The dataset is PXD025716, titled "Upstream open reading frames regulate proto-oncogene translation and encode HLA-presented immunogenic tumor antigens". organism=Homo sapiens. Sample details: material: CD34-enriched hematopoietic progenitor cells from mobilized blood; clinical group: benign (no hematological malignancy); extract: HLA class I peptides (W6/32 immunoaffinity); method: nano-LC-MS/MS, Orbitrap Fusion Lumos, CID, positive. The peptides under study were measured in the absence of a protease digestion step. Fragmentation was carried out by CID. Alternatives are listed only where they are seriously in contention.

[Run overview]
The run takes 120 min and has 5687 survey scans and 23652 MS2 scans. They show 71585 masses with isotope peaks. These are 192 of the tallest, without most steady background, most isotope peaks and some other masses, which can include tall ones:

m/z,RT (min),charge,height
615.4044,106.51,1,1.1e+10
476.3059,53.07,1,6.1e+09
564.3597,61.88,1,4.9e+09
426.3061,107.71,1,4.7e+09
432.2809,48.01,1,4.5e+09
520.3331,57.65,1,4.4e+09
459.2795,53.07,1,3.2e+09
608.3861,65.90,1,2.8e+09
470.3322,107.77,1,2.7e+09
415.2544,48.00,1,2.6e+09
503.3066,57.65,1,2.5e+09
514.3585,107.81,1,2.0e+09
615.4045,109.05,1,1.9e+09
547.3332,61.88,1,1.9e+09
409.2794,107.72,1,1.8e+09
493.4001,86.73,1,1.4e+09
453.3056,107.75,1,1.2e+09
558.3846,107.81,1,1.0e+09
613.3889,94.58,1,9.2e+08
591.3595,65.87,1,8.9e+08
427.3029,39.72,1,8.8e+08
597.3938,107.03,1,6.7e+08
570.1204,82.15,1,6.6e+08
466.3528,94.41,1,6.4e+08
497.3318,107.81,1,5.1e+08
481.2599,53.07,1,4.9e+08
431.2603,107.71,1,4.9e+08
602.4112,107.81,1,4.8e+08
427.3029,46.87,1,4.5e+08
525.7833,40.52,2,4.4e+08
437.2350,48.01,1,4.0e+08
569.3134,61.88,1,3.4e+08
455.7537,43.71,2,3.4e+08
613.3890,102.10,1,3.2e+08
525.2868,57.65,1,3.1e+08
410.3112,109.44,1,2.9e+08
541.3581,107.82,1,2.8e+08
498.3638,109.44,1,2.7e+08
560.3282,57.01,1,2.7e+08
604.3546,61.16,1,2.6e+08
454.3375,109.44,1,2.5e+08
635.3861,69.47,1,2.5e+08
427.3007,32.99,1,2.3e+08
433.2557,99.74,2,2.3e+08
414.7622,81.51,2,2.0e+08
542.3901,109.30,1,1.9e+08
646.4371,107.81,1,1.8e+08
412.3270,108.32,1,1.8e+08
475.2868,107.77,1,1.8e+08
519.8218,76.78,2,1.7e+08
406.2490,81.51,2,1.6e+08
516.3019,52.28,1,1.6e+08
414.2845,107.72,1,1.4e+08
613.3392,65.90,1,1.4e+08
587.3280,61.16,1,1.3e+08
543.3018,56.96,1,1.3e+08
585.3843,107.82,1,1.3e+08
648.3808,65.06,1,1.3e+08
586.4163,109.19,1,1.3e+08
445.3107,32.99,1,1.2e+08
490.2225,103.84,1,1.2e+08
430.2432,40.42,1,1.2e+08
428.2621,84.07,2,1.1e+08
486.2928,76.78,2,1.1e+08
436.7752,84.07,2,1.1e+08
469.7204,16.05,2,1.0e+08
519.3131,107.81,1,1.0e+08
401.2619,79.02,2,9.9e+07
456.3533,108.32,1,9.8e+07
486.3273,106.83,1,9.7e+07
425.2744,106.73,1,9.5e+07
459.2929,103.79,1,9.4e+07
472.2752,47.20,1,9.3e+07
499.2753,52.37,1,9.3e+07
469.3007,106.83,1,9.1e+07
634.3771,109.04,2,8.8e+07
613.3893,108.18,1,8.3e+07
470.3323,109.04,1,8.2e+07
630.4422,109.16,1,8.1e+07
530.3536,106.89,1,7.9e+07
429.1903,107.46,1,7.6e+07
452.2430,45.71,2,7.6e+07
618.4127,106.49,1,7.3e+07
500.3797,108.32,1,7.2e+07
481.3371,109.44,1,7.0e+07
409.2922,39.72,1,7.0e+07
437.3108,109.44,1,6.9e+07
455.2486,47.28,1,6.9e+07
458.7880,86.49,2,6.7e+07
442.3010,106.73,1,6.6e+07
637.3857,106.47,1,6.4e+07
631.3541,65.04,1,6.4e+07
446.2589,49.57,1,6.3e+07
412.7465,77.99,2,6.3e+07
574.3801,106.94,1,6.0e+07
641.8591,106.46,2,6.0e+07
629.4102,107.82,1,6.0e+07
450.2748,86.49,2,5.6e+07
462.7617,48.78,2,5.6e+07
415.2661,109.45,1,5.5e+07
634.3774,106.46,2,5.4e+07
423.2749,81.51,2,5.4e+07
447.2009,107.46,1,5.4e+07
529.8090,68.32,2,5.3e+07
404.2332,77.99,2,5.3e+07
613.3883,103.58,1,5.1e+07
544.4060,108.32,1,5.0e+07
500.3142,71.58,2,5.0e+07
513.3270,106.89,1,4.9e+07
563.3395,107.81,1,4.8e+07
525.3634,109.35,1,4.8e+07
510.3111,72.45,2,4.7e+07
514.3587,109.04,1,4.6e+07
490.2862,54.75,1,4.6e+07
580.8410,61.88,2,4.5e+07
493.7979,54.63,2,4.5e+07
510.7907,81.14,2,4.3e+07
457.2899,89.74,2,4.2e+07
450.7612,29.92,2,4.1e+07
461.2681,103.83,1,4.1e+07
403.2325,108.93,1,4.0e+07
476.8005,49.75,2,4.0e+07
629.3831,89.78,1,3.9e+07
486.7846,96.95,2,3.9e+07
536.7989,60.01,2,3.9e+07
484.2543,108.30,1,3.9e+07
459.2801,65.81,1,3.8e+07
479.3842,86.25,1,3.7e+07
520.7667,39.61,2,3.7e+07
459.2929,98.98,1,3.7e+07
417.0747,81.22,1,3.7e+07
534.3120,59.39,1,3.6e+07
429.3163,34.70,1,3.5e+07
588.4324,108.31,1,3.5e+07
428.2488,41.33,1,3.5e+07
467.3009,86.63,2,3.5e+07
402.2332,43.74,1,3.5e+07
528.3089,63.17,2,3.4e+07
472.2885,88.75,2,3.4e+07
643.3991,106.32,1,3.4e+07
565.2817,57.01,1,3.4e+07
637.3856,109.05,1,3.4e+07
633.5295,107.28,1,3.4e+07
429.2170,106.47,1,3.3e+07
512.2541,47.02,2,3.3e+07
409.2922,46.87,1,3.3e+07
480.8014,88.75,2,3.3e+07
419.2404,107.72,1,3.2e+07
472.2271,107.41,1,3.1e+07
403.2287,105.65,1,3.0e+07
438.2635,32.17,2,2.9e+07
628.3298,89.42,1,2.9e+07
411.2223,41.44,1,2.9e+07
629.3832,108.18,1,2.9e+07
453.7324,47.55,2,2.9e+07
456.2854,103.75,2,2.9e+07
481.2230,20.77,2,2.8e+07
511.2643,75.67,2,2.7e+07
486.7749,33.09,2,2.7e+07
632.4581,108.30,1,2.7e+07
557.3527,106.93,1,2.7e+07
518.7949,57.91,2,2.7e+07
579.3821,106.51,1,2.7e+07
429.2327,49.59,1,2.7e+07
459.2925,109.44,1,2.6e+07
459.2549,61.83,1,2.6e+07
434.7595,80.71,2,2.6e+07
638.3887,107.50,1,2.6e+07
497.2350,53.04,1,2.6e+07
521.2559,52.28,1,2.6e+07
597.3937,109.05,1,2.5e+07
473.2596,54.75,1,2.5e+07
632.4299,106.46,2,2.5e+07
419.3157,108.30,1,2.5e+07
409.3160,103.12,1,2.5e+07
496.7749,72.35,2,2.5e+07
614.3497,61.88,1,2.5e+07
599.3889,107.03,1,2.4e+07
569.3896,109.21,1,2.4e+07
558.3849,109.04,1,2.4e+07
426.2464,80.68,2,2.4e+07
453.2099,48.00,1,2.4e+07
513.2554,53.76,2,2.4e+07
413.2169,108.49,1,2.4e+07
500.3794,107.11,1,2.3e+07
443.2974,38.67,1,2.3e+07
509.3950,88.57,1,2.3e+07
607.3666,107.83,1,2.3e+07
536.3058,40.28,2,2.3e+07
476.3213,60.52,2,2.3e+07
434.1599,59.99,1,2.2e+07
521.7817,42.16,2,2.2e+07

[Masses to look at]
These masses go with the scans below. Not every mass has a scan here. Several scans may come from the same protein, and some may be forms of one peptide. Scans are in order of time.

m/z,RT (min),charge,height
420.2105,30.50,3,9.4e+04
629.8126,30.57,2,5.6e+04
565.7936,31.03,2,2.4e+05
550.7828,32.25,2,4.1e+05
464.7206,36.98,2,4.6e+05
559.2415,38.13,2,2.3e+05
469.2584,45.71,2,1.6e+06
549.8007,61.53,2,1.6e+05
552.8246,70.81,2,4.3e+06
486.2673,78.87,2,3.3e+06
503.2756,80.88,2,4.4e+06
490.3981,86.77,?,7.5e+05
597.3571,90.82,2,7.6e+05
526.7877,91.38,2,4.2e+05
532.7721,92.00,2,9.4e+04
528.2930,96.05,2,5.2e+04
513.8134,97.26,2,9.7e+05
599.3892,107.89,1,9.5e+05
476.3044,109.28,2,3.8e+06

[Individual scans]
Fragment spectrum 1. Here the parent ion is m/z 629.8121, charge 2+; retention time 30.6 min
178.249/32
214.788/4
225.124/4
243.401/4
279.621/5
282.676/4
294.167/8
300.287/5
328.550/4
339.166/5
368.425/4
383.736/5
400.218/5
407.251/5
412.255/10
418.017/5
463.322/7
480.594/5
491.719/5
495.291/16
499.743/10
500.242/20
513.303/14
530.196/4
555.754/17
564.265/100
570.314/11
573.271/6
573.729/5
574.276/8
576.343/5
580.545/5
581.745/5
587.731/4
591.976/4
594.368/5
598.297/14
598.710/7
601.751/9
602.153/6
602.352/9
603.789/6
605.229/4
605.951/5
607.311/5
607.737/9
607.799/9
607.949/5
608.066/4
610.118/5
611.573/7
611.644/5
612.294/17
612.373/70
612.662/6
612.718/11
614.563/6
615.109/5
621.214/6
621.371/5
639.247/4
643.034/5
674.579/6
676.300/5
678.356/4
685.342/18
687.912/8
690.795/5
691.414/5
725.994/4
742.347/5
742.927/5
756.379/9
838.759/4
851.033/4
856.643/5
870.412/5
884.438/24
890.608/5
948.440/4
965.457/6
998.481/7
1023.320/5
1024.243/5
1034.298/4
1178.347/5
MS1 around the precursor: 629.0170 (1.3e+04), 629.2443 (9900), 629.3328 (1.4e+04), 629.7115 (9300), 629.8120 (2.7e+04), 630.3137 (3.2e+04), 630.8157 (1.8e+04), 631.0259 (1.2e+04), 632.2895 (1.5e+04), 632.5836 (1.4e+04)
Match: HRIYDAQNEL (confident)
Protein: DCC-interacting protein 13-alpha (APPL1, Q9UKG1)
Peak annotations: b2 294.167, b3 407.251, b8++ 499.743, b9-NH3++ 555.754, b9++ 564.265, b4 570.314, b5 685.342, b6 756.379, b7 884.438, y8 965.457, b8 998.481

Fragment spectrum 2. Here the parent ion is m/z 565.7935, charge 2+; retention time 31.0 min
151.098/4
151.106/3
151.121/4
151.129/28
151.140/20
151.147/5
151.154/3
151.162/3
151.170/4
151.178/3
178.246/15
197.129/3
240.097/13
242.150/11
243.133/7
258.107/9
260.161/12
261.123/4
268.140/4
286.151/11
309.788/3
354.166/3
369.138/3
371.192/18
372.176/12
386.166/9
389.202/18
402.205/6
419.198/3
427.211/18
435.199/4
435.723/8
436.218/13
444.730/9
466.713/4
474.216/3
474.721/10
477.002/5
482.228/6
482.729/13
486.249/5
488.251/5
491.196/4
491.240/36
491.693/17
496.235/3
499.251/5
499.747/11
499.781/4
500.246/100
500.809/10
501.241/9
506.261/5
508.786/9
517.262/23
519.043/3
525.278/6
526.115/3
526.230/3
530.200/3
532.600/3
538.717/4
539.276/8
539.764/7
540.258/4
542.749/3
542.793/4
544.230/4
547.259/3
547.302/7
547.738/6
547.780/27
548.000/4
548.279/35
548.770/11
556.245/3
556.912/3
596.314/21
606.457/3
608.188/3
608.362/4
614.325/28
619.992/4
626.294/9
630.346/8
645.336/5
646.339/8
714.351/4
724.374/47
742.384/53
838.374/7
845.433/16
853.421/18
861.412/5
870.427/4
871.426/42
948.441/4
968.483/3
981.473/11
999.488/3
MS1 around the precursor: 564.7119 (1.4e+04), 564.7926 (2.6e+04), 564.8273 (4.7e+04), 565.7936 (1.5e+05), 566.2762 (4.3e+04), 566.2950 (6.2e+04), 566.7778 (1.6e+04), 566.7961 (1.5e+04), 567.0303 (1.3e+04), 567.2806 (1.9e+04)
Match: ERSQLQEQL (confident)
Protein: Rootletin (CROCC, Q5TZA2)
Peak annotations: int(QE-H2O) 240.097, y2-H2O 242.150, y2-NH3 243.133, int(QE) 258.107, y2 260.161, b2-H2O 268.140, b2 286.151, y3-H2O 371.192, y3-NH3 372.176, int(QEQ) 386.166, y3 389.202, b7-H2O++ 427.211, b7++ 436.218, b8-H2O++ 491.240, y4-H2O 499.251, b8++ 500.246, b4 501.241, y4 517.262, b5-H2O 596.314, b5 614.325, y5 630.346, b6-H2O 724.374, b6 742.384, y7 845.433, b7-H2O 853.421, b7 871.426, b8-H2O 981.473, b8 999.488

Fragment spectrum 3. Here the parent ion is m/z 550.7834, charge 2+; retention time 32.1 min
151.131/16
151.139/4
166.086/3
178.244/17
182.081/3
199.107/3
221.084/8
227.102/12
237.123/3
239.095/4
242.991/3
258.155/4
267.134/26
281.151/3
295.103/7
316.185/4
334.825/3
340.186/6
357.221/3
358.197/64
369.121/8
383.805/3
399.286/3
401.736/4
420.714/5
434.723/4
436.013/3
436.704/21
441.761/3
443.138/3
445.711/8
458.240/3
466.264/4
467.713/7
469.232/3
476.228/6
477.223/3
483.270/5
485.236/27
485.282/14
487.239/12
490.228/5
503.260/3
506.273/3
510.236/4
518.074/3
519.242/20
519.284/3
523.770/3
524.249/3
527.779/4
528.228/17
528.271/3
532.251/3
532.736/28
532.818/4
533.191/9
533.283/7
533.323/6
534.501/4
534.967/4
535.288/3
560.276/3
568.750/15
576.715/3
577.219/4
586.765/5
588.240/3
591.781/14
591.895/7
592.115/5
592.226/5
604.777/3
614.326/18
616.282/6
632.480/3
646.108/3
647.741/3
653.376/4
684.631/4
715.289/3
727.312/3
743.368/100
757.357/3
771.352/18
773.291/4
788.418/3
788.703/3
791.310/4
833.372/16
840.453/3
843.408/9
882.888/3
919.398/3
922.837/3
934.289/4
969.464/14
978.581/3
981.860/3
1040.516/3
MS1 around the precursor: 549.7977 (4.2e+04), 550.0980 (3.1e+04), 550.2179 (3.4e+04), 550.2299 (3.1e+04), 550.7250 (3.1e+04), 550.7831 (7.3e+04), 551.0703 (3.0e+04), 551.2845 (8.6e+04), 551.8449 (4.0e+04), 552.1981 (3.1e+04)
Match: TRVQEEPEL (confident)
Protein: Peptidyl-prolyl cis-trans isomerase FKBP8 (FKBP8, Q14318)
Peak annotations: b2 258.155, y3-H2O 340.186, b3 357.221, y3 358.197, b7++ 420.714, y4-H2O 469.232, b8-H2O++ 476.228, b8++ 485.236, b4 485.282, y4 487.239, b5 614.326, y5 616.282, y6-NH3 727.312, b6 743.368, y7 843.408, b8 969.464

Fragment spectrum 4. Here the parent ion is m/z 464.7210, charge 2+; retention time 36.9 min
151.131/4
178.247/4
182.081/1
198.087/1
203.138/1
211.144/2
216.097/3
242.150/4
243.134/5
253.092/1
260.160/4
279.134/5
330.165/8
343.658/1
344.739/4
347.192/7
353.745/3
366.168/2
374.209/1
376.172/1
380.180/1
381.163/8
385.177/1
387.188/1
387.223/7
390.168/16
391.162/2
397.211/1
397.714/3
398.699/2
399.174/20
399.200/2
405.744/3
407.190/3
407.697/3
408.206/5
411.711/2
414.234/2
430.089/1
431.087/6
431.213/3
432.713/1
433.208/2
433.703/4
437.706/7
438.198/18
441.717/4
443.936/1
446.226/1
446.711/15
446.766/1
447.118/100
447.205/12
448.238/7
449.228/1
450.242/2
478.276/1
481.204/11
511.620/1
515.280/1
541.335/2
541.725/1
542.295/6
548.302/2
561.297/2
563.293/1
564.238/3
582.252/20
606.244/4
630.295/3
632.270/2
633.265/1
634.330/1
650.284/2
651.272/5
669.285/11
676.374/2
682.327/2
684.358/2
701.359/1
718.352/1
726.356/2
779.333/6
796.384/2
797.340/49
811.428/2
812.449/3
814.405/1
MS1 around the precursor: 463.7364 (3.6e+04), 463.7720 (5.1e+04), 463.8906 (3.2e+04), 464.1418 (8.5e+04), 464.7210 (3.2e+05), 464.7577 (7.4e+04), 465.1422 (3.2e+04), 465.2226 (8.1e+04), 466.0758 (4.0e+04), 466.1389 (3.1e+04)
Match: DHDITSQL (confident)
Protein: TBC1 domain family member 31 (TBC1D31, Q96DN5)
Peak annotations: y2-H2O 242.150, y2-NH3 243.134, b2 253.092, y2 260.160, y3-NH3 330.165, y3 347.192, b7-H2O++ 390.168, y7-NH3++ 398.699, b7++ 399.174, y4-NH3 431.213, y4 448.238, b4 481.204, b5-H2O 564.238, b5 582.252, b6-H2O 651.272, b6 669.285, b7-H2O 779.333, y7-NH3 796.384, b7 797.340

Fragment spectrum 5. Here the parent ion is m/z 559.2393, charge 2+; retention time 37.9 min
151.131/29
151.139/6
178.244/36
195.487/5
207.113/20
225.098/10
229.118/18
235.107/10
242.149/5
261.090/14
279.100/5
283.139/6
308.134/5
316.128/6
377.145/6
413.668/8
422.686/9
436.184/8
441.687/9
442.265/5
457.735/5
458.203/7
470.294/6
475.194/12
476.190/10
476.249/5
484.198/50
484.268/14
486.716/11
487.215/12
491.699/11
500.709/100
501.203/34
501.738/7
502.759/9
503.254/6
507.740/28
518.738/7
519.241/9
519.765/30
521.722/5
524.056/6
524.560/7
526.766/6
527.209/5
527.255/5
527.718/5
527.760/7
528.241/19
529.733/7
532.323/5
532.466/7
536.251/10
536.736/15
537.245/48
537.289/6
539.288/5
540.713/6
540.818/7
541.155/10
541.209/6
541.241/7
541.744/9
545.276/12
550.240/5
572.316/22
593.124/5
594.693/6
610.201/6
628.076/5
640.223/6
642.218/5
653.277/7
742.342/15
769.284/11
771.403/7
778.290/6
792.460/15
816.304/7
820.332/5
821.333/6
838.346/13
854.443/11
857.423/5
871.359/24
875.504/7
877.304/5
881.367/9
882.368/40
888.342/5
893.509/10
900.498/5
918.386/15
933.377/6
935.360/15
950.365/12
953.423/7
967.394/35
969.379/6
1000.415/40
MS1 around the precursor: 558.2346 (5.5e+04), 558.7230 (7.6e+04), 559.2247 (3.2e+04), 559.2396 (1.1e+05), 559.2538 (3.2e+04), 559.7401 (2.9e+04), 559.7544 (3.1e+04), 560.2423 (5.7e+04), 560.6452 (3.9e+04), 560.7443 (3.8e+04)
Match: not identified

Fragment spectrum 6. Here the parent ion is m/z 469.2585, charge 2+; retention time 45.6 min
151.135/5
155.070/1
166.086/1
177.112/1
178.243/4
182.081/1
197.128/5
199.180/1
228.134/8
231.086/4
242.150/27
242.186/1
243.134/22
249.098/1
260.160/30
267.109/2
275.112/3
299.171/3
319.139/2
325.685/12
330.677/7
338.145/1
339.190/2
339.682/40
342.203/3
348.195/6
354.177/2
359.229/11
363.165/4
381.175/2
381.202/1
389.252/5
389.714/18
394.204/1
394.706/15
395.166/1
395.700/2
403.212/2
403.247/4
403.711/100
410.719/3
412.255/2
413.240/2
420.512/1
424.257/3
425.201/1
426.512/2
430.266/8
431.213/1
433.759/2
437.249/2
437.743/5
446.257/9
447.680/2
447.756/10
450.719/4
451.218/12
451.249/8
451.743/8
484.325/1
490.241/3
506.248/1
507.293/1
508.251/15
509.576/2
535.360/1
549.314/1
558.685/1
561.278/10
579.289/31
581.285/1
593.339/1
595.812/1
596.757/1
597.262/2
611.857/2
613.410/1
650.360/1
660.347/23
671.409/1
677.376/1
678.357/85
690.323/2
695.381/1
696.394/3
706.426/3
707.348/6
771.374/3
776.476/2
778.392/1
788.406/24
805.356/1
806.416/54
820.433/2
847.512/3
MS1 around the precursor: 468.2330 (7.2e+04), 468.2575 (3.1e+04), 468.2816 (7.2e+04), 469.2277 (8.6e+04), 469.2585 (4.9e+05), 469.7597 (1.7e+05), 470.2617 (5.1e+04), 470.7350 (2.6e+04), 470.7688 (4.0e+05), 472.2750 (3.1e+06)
Match: EHAGLAVQL (confident)
Protein: Rootletin (CROCC, Q5TZA2)
Peak annotations: int(VQ) 228.134, y2-H2O 242.150, y2-NH3 243.134, b2-H2O 249.098, y2 260.160, b2 267.109, int(AVQ) 299.171, b7-H2O++ 330.677, b3 338.145, b7++ 339.682, y3-NH3 342.203, y3 359.229, b8-H2O++ 394.706, b4 395.166, b8++ 403.711, y4-H2O 412.255, y4-NH3 413.240, y4 430.266, b5-H2O 490.241, b5 508.251, b6-H2O 561.278, b6 579.289, a7 650.360, b7-H2O 660.347, y7 671.409, b7 678.357, b8-H2O 788.406, b8 806.416

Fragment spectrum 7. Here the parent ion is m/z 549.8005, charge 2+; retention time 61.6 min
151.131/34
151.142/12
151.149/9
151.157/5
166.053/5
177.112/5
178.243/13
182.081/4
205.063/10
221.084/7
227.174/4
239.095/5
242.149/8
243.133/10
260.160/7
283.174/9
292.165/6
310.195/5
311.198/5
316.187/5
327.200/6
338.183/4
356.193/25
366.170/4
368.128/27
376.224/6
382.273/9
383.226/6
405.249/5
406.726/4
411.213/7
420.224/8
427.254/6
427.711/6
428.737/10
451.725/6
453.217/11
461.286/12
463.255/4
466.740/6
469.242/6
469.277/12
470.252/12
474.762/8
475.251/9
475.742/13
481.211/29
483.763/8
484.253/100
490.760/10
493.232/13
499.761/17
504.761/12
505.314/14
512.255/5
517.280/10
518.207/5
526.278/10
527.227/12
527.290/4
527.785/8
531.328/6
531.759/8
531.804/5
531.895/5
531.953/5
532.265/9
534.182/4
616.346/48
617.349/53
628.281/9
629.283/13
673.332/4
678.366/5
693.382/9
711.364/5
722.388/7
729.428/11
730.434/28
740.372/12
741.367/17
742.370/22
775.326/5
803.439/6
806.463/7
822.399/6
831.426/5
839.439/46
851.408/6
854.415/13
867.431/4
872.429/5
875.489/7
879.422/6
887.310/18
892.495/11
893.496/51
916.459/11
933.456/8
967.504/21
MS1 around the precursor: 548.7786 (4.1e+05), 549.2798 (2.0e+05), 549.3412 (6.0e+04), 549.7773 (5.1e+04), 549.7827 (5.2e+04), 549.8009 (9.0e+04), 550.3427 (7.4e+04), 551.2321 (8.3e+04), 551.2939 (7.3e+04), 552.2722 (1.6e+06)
Match: ILNHFDVQL (possible)
Protein: Small subunit processome component 20 homolog (UTP20, O75691), if the peptide is right
Peak annotations: b2 227.174, y2-H2O 242.149, y2-NH3 243.133, y2 260.160, b7++ 420.224, y7-H2O++ 427.711, b8-H2O++ 475.251, b8-NH3++ 475.742, b8++ 484.253, b6 740.372, b7 839.439, y7-H2O 854.415, y7 872.429, b8 967.504
Looks chimeric with: GM[+15.9949]YIFLHTV (2+, m/z 548.78): b2 205.063, y3 356.193, b3 368.128, y4 469.277, b4 481.211, y5 616.346, b5 628.281, y6 729.428, b6 741.367, y7 892.495

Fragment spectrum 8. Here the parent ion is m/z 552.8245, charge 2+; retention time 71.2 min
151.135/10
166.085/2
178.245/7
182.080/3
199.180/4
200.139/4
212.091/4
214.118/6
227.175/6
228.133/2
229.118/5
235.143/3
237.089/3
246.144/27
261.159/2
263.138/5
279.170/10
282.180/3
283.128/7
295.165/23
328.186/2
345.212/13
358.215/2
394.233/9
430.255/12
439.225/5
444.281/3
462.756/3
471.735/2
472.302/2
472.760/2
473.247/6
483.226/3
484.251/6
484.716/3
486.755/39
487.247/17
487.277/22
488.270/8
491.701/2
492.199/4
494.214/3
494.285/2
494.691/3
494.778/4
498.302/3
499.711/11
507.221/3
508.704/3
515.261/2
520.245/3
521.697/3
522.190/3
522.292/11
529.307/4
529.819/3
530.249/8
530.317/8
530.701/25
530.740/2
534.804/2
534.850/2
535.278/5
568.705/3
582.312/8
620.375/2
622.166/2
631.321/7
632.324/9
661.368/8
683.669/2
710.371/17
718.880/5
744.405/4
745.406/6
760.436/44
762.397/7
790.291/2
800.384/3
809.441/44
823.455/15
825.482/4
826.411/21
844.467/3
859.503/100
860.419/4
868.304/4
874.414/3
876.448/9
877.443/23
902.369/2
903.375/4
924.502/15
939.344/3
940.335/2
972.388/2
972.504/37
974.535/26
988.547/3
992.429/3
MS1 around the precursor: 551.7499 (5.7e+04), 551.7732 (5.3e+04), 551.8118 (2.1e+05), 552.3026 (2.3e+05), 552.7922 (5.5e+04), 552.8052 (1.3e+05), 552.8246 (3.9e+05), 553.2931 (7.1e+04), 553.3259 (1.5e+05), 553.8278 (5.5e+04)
Match: RLLDYVVNI (confident)
Protein: KN motif and ankyrin repeat domain-containing protein 2 (KANK2, Q63ZY3)
Peak annotations: y2-H2O 228.133, y2-NH3 229.118, y2 246.144, y3-NH3 328.186, y3 345.212, b7++ 430.255, y4 444.281, b8++ 487.277, b4 498.302, b5 661.368, b6 760.436, b7 859.503
Looks chimeric with: LLMIFSHQL (2+, m/z 551.31): b2 227.175, b3 358.215, y4 484.251, y5 631.321, y6 744.405

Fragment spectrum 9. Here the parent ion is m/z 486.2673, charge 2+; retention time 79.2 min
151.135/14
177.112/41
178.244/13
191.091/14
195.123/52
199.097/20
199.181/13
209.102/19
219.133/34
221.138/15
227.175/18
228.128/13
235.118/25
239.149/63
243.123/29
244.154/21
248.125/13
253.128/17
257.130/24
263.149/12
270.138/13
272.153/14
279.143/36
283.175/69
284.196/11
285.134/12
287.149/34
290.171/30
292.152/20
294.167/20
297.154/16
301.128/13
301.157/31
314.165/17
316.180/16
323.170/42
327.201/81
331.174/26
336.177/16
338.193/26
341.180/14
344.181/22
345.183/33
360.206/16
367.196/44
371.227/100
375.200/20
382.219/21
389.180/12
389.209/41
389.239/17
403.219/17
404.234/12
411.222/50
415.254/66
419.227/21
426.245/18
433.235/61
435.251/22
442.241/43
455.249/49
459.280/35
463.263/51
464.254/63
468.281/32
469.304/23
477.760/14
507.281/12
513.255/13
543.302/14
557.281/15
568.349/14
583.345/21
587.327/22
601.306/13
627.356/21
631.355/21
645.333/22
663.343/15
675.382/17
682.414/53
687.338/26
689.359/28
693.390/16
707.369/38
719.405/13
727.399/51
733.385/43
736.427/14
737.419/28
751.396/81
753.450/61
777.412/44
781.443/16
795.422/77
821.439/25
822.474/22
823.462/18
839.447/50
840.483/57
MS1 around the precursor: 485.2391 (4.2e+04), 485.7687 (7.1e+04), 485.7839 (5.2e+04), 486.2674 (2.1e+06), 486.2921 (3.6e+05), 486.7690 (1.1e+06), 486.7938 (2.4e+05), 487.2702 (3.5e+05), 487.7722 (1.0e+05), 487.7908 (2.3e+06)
Match: unassigned

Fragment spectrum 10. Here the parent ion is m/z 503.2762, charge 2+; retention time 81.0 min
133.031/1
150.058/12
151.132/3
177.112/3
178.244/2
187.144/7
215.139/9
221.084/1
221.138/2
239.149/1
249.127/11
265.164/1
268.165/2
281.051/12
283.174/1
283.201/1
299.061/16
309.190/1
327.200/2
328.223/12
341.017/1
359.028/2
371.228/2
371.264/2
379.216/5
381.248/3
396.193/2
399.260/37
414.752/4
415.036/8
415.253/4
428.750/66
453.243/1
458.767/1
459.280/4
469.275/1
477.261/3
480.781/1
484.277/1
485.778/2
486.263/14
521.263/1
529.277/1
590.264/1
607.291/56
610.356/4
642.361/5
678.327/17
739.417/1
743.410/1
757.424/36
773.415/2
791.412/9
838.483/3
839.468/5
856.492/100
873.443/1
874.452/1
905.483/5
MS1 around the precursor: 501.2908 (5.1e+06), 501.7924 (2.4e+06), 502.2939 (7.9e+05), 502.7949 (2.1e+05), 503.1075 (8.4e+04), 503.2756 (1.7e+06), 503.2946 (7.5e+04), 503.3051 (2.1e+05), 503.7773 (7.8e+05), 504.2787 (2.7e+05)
Match: TLIAPNFVM (confident)
Protein: Neutrophil elastase (ELANE, P08246)
Peak annotations: y1 150.058, a2 187.144, b2 215.139, y2 249.127, b3 328.223, a4 371.264, b4-H2O 381.248, y3 396.193, b4 399.260, y5-NH3 590.264, y5 607.291, b6 610.356, y6 678.327, b7-H2O 739.417, b7 757.424, y7 791.412, b8-H2O 838.483, b8-NH3 839.468, b8 856.492

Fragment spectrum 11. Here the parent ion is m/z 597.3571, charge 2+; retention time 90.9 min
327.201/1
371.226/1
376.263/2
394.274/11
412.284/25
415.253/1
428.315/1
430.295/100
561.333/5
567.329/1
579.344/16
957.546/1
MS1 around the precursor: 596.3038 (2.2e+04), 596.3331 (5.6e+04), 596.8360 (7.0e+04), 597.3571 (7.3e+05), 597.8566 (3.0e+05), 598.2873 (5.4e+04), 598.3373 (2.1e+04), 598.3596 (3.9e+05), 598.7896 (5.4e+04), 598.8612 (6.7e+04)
Match: no confident match

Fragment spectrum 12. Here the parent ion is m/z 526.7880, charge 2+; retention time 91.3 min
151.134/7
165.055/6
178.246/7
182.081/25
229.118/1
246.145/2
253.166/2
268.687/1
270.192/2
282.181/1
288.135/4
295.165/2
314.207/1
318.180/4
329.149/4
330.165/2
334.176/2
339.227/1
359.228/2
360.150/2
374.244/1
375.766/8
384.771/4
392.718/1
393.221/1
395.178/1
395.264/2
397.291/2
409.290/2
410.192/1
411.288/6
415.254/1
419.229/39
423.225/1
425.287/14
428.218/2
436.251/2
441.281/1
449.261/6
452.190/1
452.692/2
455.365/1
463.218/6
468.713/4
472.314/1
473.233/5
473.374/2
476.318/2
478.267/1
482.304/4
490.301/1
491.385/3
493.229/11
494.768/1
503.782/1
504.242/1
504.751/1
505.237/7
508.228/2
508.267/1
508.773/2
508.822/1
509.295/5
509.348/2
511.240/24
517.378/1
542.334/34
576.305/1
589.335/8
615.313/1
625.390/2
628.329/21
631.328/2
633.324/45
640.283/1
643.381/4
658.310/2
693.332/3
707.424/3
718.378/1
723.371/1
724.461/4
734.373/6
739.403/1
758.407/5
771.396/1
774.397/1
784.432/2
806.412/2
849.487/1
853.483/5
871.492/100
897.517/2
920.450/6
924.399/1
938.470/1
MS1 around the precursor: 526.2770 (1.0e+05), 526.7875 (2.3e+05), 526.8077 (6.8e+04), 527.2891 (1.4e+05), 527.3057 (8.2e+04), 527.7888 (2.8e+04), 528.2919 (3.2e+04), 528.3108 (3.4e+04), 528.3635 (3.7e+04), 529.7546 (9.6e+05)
Match: LPALFTDLY (confident)
Protein: Vacuolar-sorting protein SNF8 (SNF8, Q96H20)
Peak annotations: y1 182.081, int(DL) 229.118, b3 282.181, y2 295.165, int(TDL) 330.165, b4 395.264, y3 410.192, y4-H2O 493.229, y4 511.240, b5 542.334, b6 643.381, y5 658.310, b7 758.407, y6 771.396, b8-H2O 853.483, b8 871.492
Looks chimeric with: GLYEGLTWL (2+, m/z 526.28): y2 318.180, b3 334.176, y3 419.229, b4 463.218, y5 589.335, b6 633.324, y6 718.378, b7 734.373, b8 920.450

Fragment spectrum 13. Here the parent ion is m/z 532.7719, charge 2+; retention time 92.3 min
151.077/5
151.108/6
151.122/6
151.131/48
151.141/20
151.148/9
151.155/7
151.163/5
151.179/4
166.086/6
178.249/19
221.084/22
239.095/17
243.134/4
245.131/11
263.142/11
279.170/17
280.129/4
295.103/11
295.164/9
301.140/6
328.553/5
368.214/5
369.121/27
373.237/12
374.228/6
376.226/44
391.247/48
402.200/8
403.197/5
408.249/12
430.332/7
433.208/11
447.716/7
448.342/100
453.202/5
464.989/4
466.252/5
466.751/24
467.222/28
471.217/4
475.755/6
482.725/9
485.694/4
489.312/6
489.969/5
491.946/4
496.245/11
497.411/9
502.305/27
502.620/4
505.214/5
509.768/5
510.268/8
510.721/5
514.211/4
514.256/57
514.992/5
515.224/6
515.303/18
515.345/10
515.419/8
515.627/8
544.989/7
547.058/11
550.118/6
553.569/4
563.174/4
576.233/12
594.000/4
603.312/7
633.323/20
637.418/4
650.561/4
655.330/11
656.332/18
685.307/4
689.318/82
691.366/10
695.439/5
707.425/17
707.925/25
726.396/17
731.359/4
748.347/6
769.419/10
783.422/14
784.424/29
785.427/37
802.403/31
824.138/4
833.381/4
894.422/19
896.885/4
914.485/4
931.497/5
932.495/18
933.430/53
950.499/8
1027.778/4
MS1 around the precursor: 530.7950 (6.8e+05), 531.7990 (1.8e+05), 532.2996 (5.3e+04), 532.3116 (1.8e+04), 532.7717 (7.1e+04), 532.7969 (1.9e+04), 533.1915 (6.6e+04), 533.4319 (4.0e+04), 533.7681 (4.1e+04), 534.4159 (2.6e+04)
Match: ALM[+15.9949]DEILML (likely)
Protein: Nesprin-1 (SYNE1, Q8NF91), if the peptide is right
Peak annotations: y2-H2O 245.131, y2 263.142, y3 376.226, y4 489.312, b5 576.233, b6 689.318, b7 802.403, b8 933.430

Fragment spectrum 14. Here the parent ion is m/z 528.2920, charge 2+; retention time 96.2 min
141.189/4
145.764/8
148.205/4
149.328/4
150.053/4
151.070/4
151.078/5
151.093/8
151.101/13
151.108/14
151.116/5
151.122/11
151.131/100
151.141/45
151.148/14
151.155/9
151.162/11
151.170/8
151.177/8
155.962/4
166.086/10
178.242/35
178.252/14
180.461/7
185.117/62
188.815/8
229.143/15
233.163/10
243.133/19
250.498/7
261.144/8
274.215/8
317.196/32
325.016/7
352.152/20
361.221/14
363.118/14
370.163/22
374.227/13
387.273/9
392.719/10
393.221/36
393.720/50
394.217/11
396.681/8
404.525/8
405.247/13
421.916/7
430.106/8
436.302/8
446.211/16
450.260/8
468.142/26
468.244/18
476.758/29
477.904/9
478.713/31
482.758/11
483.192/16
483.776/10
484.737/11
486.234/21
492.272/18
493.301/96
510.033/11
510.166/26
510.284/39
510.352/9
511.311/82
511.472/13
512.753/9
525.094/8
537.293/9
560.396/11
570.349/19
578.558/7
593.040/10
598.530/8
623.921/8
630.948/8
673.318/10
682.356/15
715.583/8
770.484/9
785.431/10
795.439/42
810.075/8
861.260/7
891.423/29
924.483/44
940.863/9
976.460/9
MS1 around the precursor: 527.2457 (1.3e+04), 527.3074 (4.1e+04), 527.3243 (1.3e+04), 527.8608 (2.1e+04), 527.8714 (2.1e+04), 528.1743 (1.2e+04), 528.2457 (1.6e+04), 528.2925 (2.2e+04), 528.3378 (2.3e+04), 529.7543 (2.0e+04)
Match: ALWDPVIEL (probable)
Protein: Small subunit processome component 20 homolog (UTP20, O75691)
Peak annotations: y2-H2O 243.133, y2 261.144, y3 374.227, b4 486.234, y5 570.349, b6 682.356, b7 795.439, b8 924.483

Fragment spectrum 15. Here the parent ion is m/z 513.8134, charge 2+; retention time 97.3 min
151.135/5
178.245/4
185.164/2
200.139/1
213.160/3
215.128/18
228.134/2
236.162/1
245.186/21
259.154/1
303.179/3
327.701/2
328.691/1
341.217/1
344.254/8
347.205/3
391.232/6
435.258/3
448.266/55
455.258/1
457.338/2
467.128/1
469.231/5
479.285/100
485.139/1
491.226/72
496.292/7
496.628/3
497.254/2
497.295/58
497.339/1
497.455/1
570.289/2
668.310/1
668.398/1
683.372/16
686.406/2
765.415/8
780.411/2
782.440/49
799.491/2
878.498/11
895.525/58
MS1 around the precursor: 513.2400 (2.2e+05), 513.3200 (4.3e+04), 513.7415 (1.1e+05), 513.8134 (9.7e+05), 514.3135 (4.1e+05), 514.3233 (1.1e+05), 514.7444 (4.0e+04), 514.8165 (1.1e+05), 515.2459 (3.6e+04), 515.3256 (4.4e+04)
Match: NLLNDIVIL (confident)
Protein: Neutrophil elastase (ELANE, P08246)
Peak annotations: a2 200.139, b2 228.134, y2 245.186, b3 341.217, y3 344.254, b4 455.258, y4 457.338, b5 570.289, y6-H2O 668.398, b6 683.372, y6 686.406, b7-NH3 765.415, b7 782.440, y7 799.491, b8-NH3 878.498, b8 895.525

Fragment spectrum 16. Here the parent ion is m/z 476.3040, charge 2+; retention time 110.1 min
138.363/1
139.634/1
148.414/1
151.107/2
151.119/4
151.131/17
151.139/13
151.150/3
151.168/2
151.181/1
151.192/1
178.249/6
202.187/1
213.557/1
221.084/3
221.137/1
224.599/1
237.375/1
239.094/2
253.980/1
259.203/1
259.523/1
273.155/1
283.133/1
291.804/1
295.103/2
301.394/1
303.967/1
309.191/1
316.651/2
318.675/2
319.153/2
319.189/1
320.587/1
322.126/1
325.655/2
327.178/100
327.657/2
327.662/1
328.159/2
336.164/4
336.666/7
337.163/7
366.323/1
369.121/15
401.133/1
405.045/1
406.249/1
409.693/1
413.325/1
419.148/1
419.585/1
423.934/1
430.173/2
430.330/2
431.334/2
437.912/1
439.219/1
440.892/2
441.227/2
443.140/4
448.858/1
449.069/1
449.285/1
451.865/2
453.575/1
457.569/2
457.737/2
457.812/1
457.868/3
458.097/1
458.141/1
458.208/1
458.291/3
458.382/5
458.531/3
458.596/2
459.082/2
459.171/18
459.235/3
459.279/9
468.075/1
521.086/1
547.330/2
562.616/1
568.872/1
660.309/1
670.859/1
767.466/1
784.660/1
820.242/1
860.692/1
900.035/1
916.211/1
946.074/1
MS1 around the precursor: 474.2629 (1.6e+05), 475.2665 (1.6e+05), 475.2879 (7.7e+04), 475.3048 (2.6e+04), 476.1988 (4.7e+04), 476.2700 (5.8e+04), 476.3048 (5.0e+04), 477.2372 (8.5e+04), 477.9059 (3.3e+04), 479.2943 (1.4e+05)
Match: unidentified

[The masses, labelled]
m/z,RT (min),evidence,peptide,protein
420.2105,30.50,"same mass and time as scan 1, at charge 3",HRIYDAQNEL,APPL1
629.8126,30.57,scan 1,HRIYDAQNEL,APPL1
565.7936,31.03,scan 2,ERSQLQEQL,CROCC
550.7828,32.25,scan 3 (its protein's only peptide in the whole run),TRVQEEPEL,FKBP8 (rests on one peptide)
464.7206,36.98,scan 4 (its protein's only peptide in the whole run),DHDITSQL,TBC1D31 (rests on one peptide)
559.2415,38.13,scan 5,no label,-
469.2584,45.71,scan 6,EHAGLAVQL,CROCC
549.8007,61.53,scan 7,ILNHFDVQL (uncertain),"UTP20, if the peptide is right"
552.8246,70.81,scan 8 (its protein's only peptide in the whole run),RLLDYVVNI,KANK2 (rests on one peptide)
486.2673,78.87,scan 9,no label,-
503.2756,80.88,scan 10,TLIAPNFVM,ELANE
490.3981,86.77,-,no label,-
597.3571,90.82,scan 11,no label,-
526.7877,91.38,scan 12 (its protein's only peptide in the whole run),LPALFTDLY,SNF8 (rests on one peptide)
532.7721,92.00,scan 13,ALM[+15.9949]DEILML (uncertain),"SYNE1, if the peptide is right"
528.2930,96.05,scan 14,ALWDPVIEL,UTP20
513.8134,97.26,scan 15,NLLNDIVIL,ELANE
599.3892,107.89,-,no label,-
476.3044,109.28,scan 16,no label,-

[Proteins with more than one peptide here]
- Scans 2 and 6: 2 peptides of Rootletin (CROCC, Q5TZA2). These scans cover residues 828-836 and 877-885 of its 2017 residues.
- Scans 10 and 15: 2 peptides of Neutrophil elastase (ELANE, P08246). These scans cover residues 58-66 and 113-121 of its 267 residues.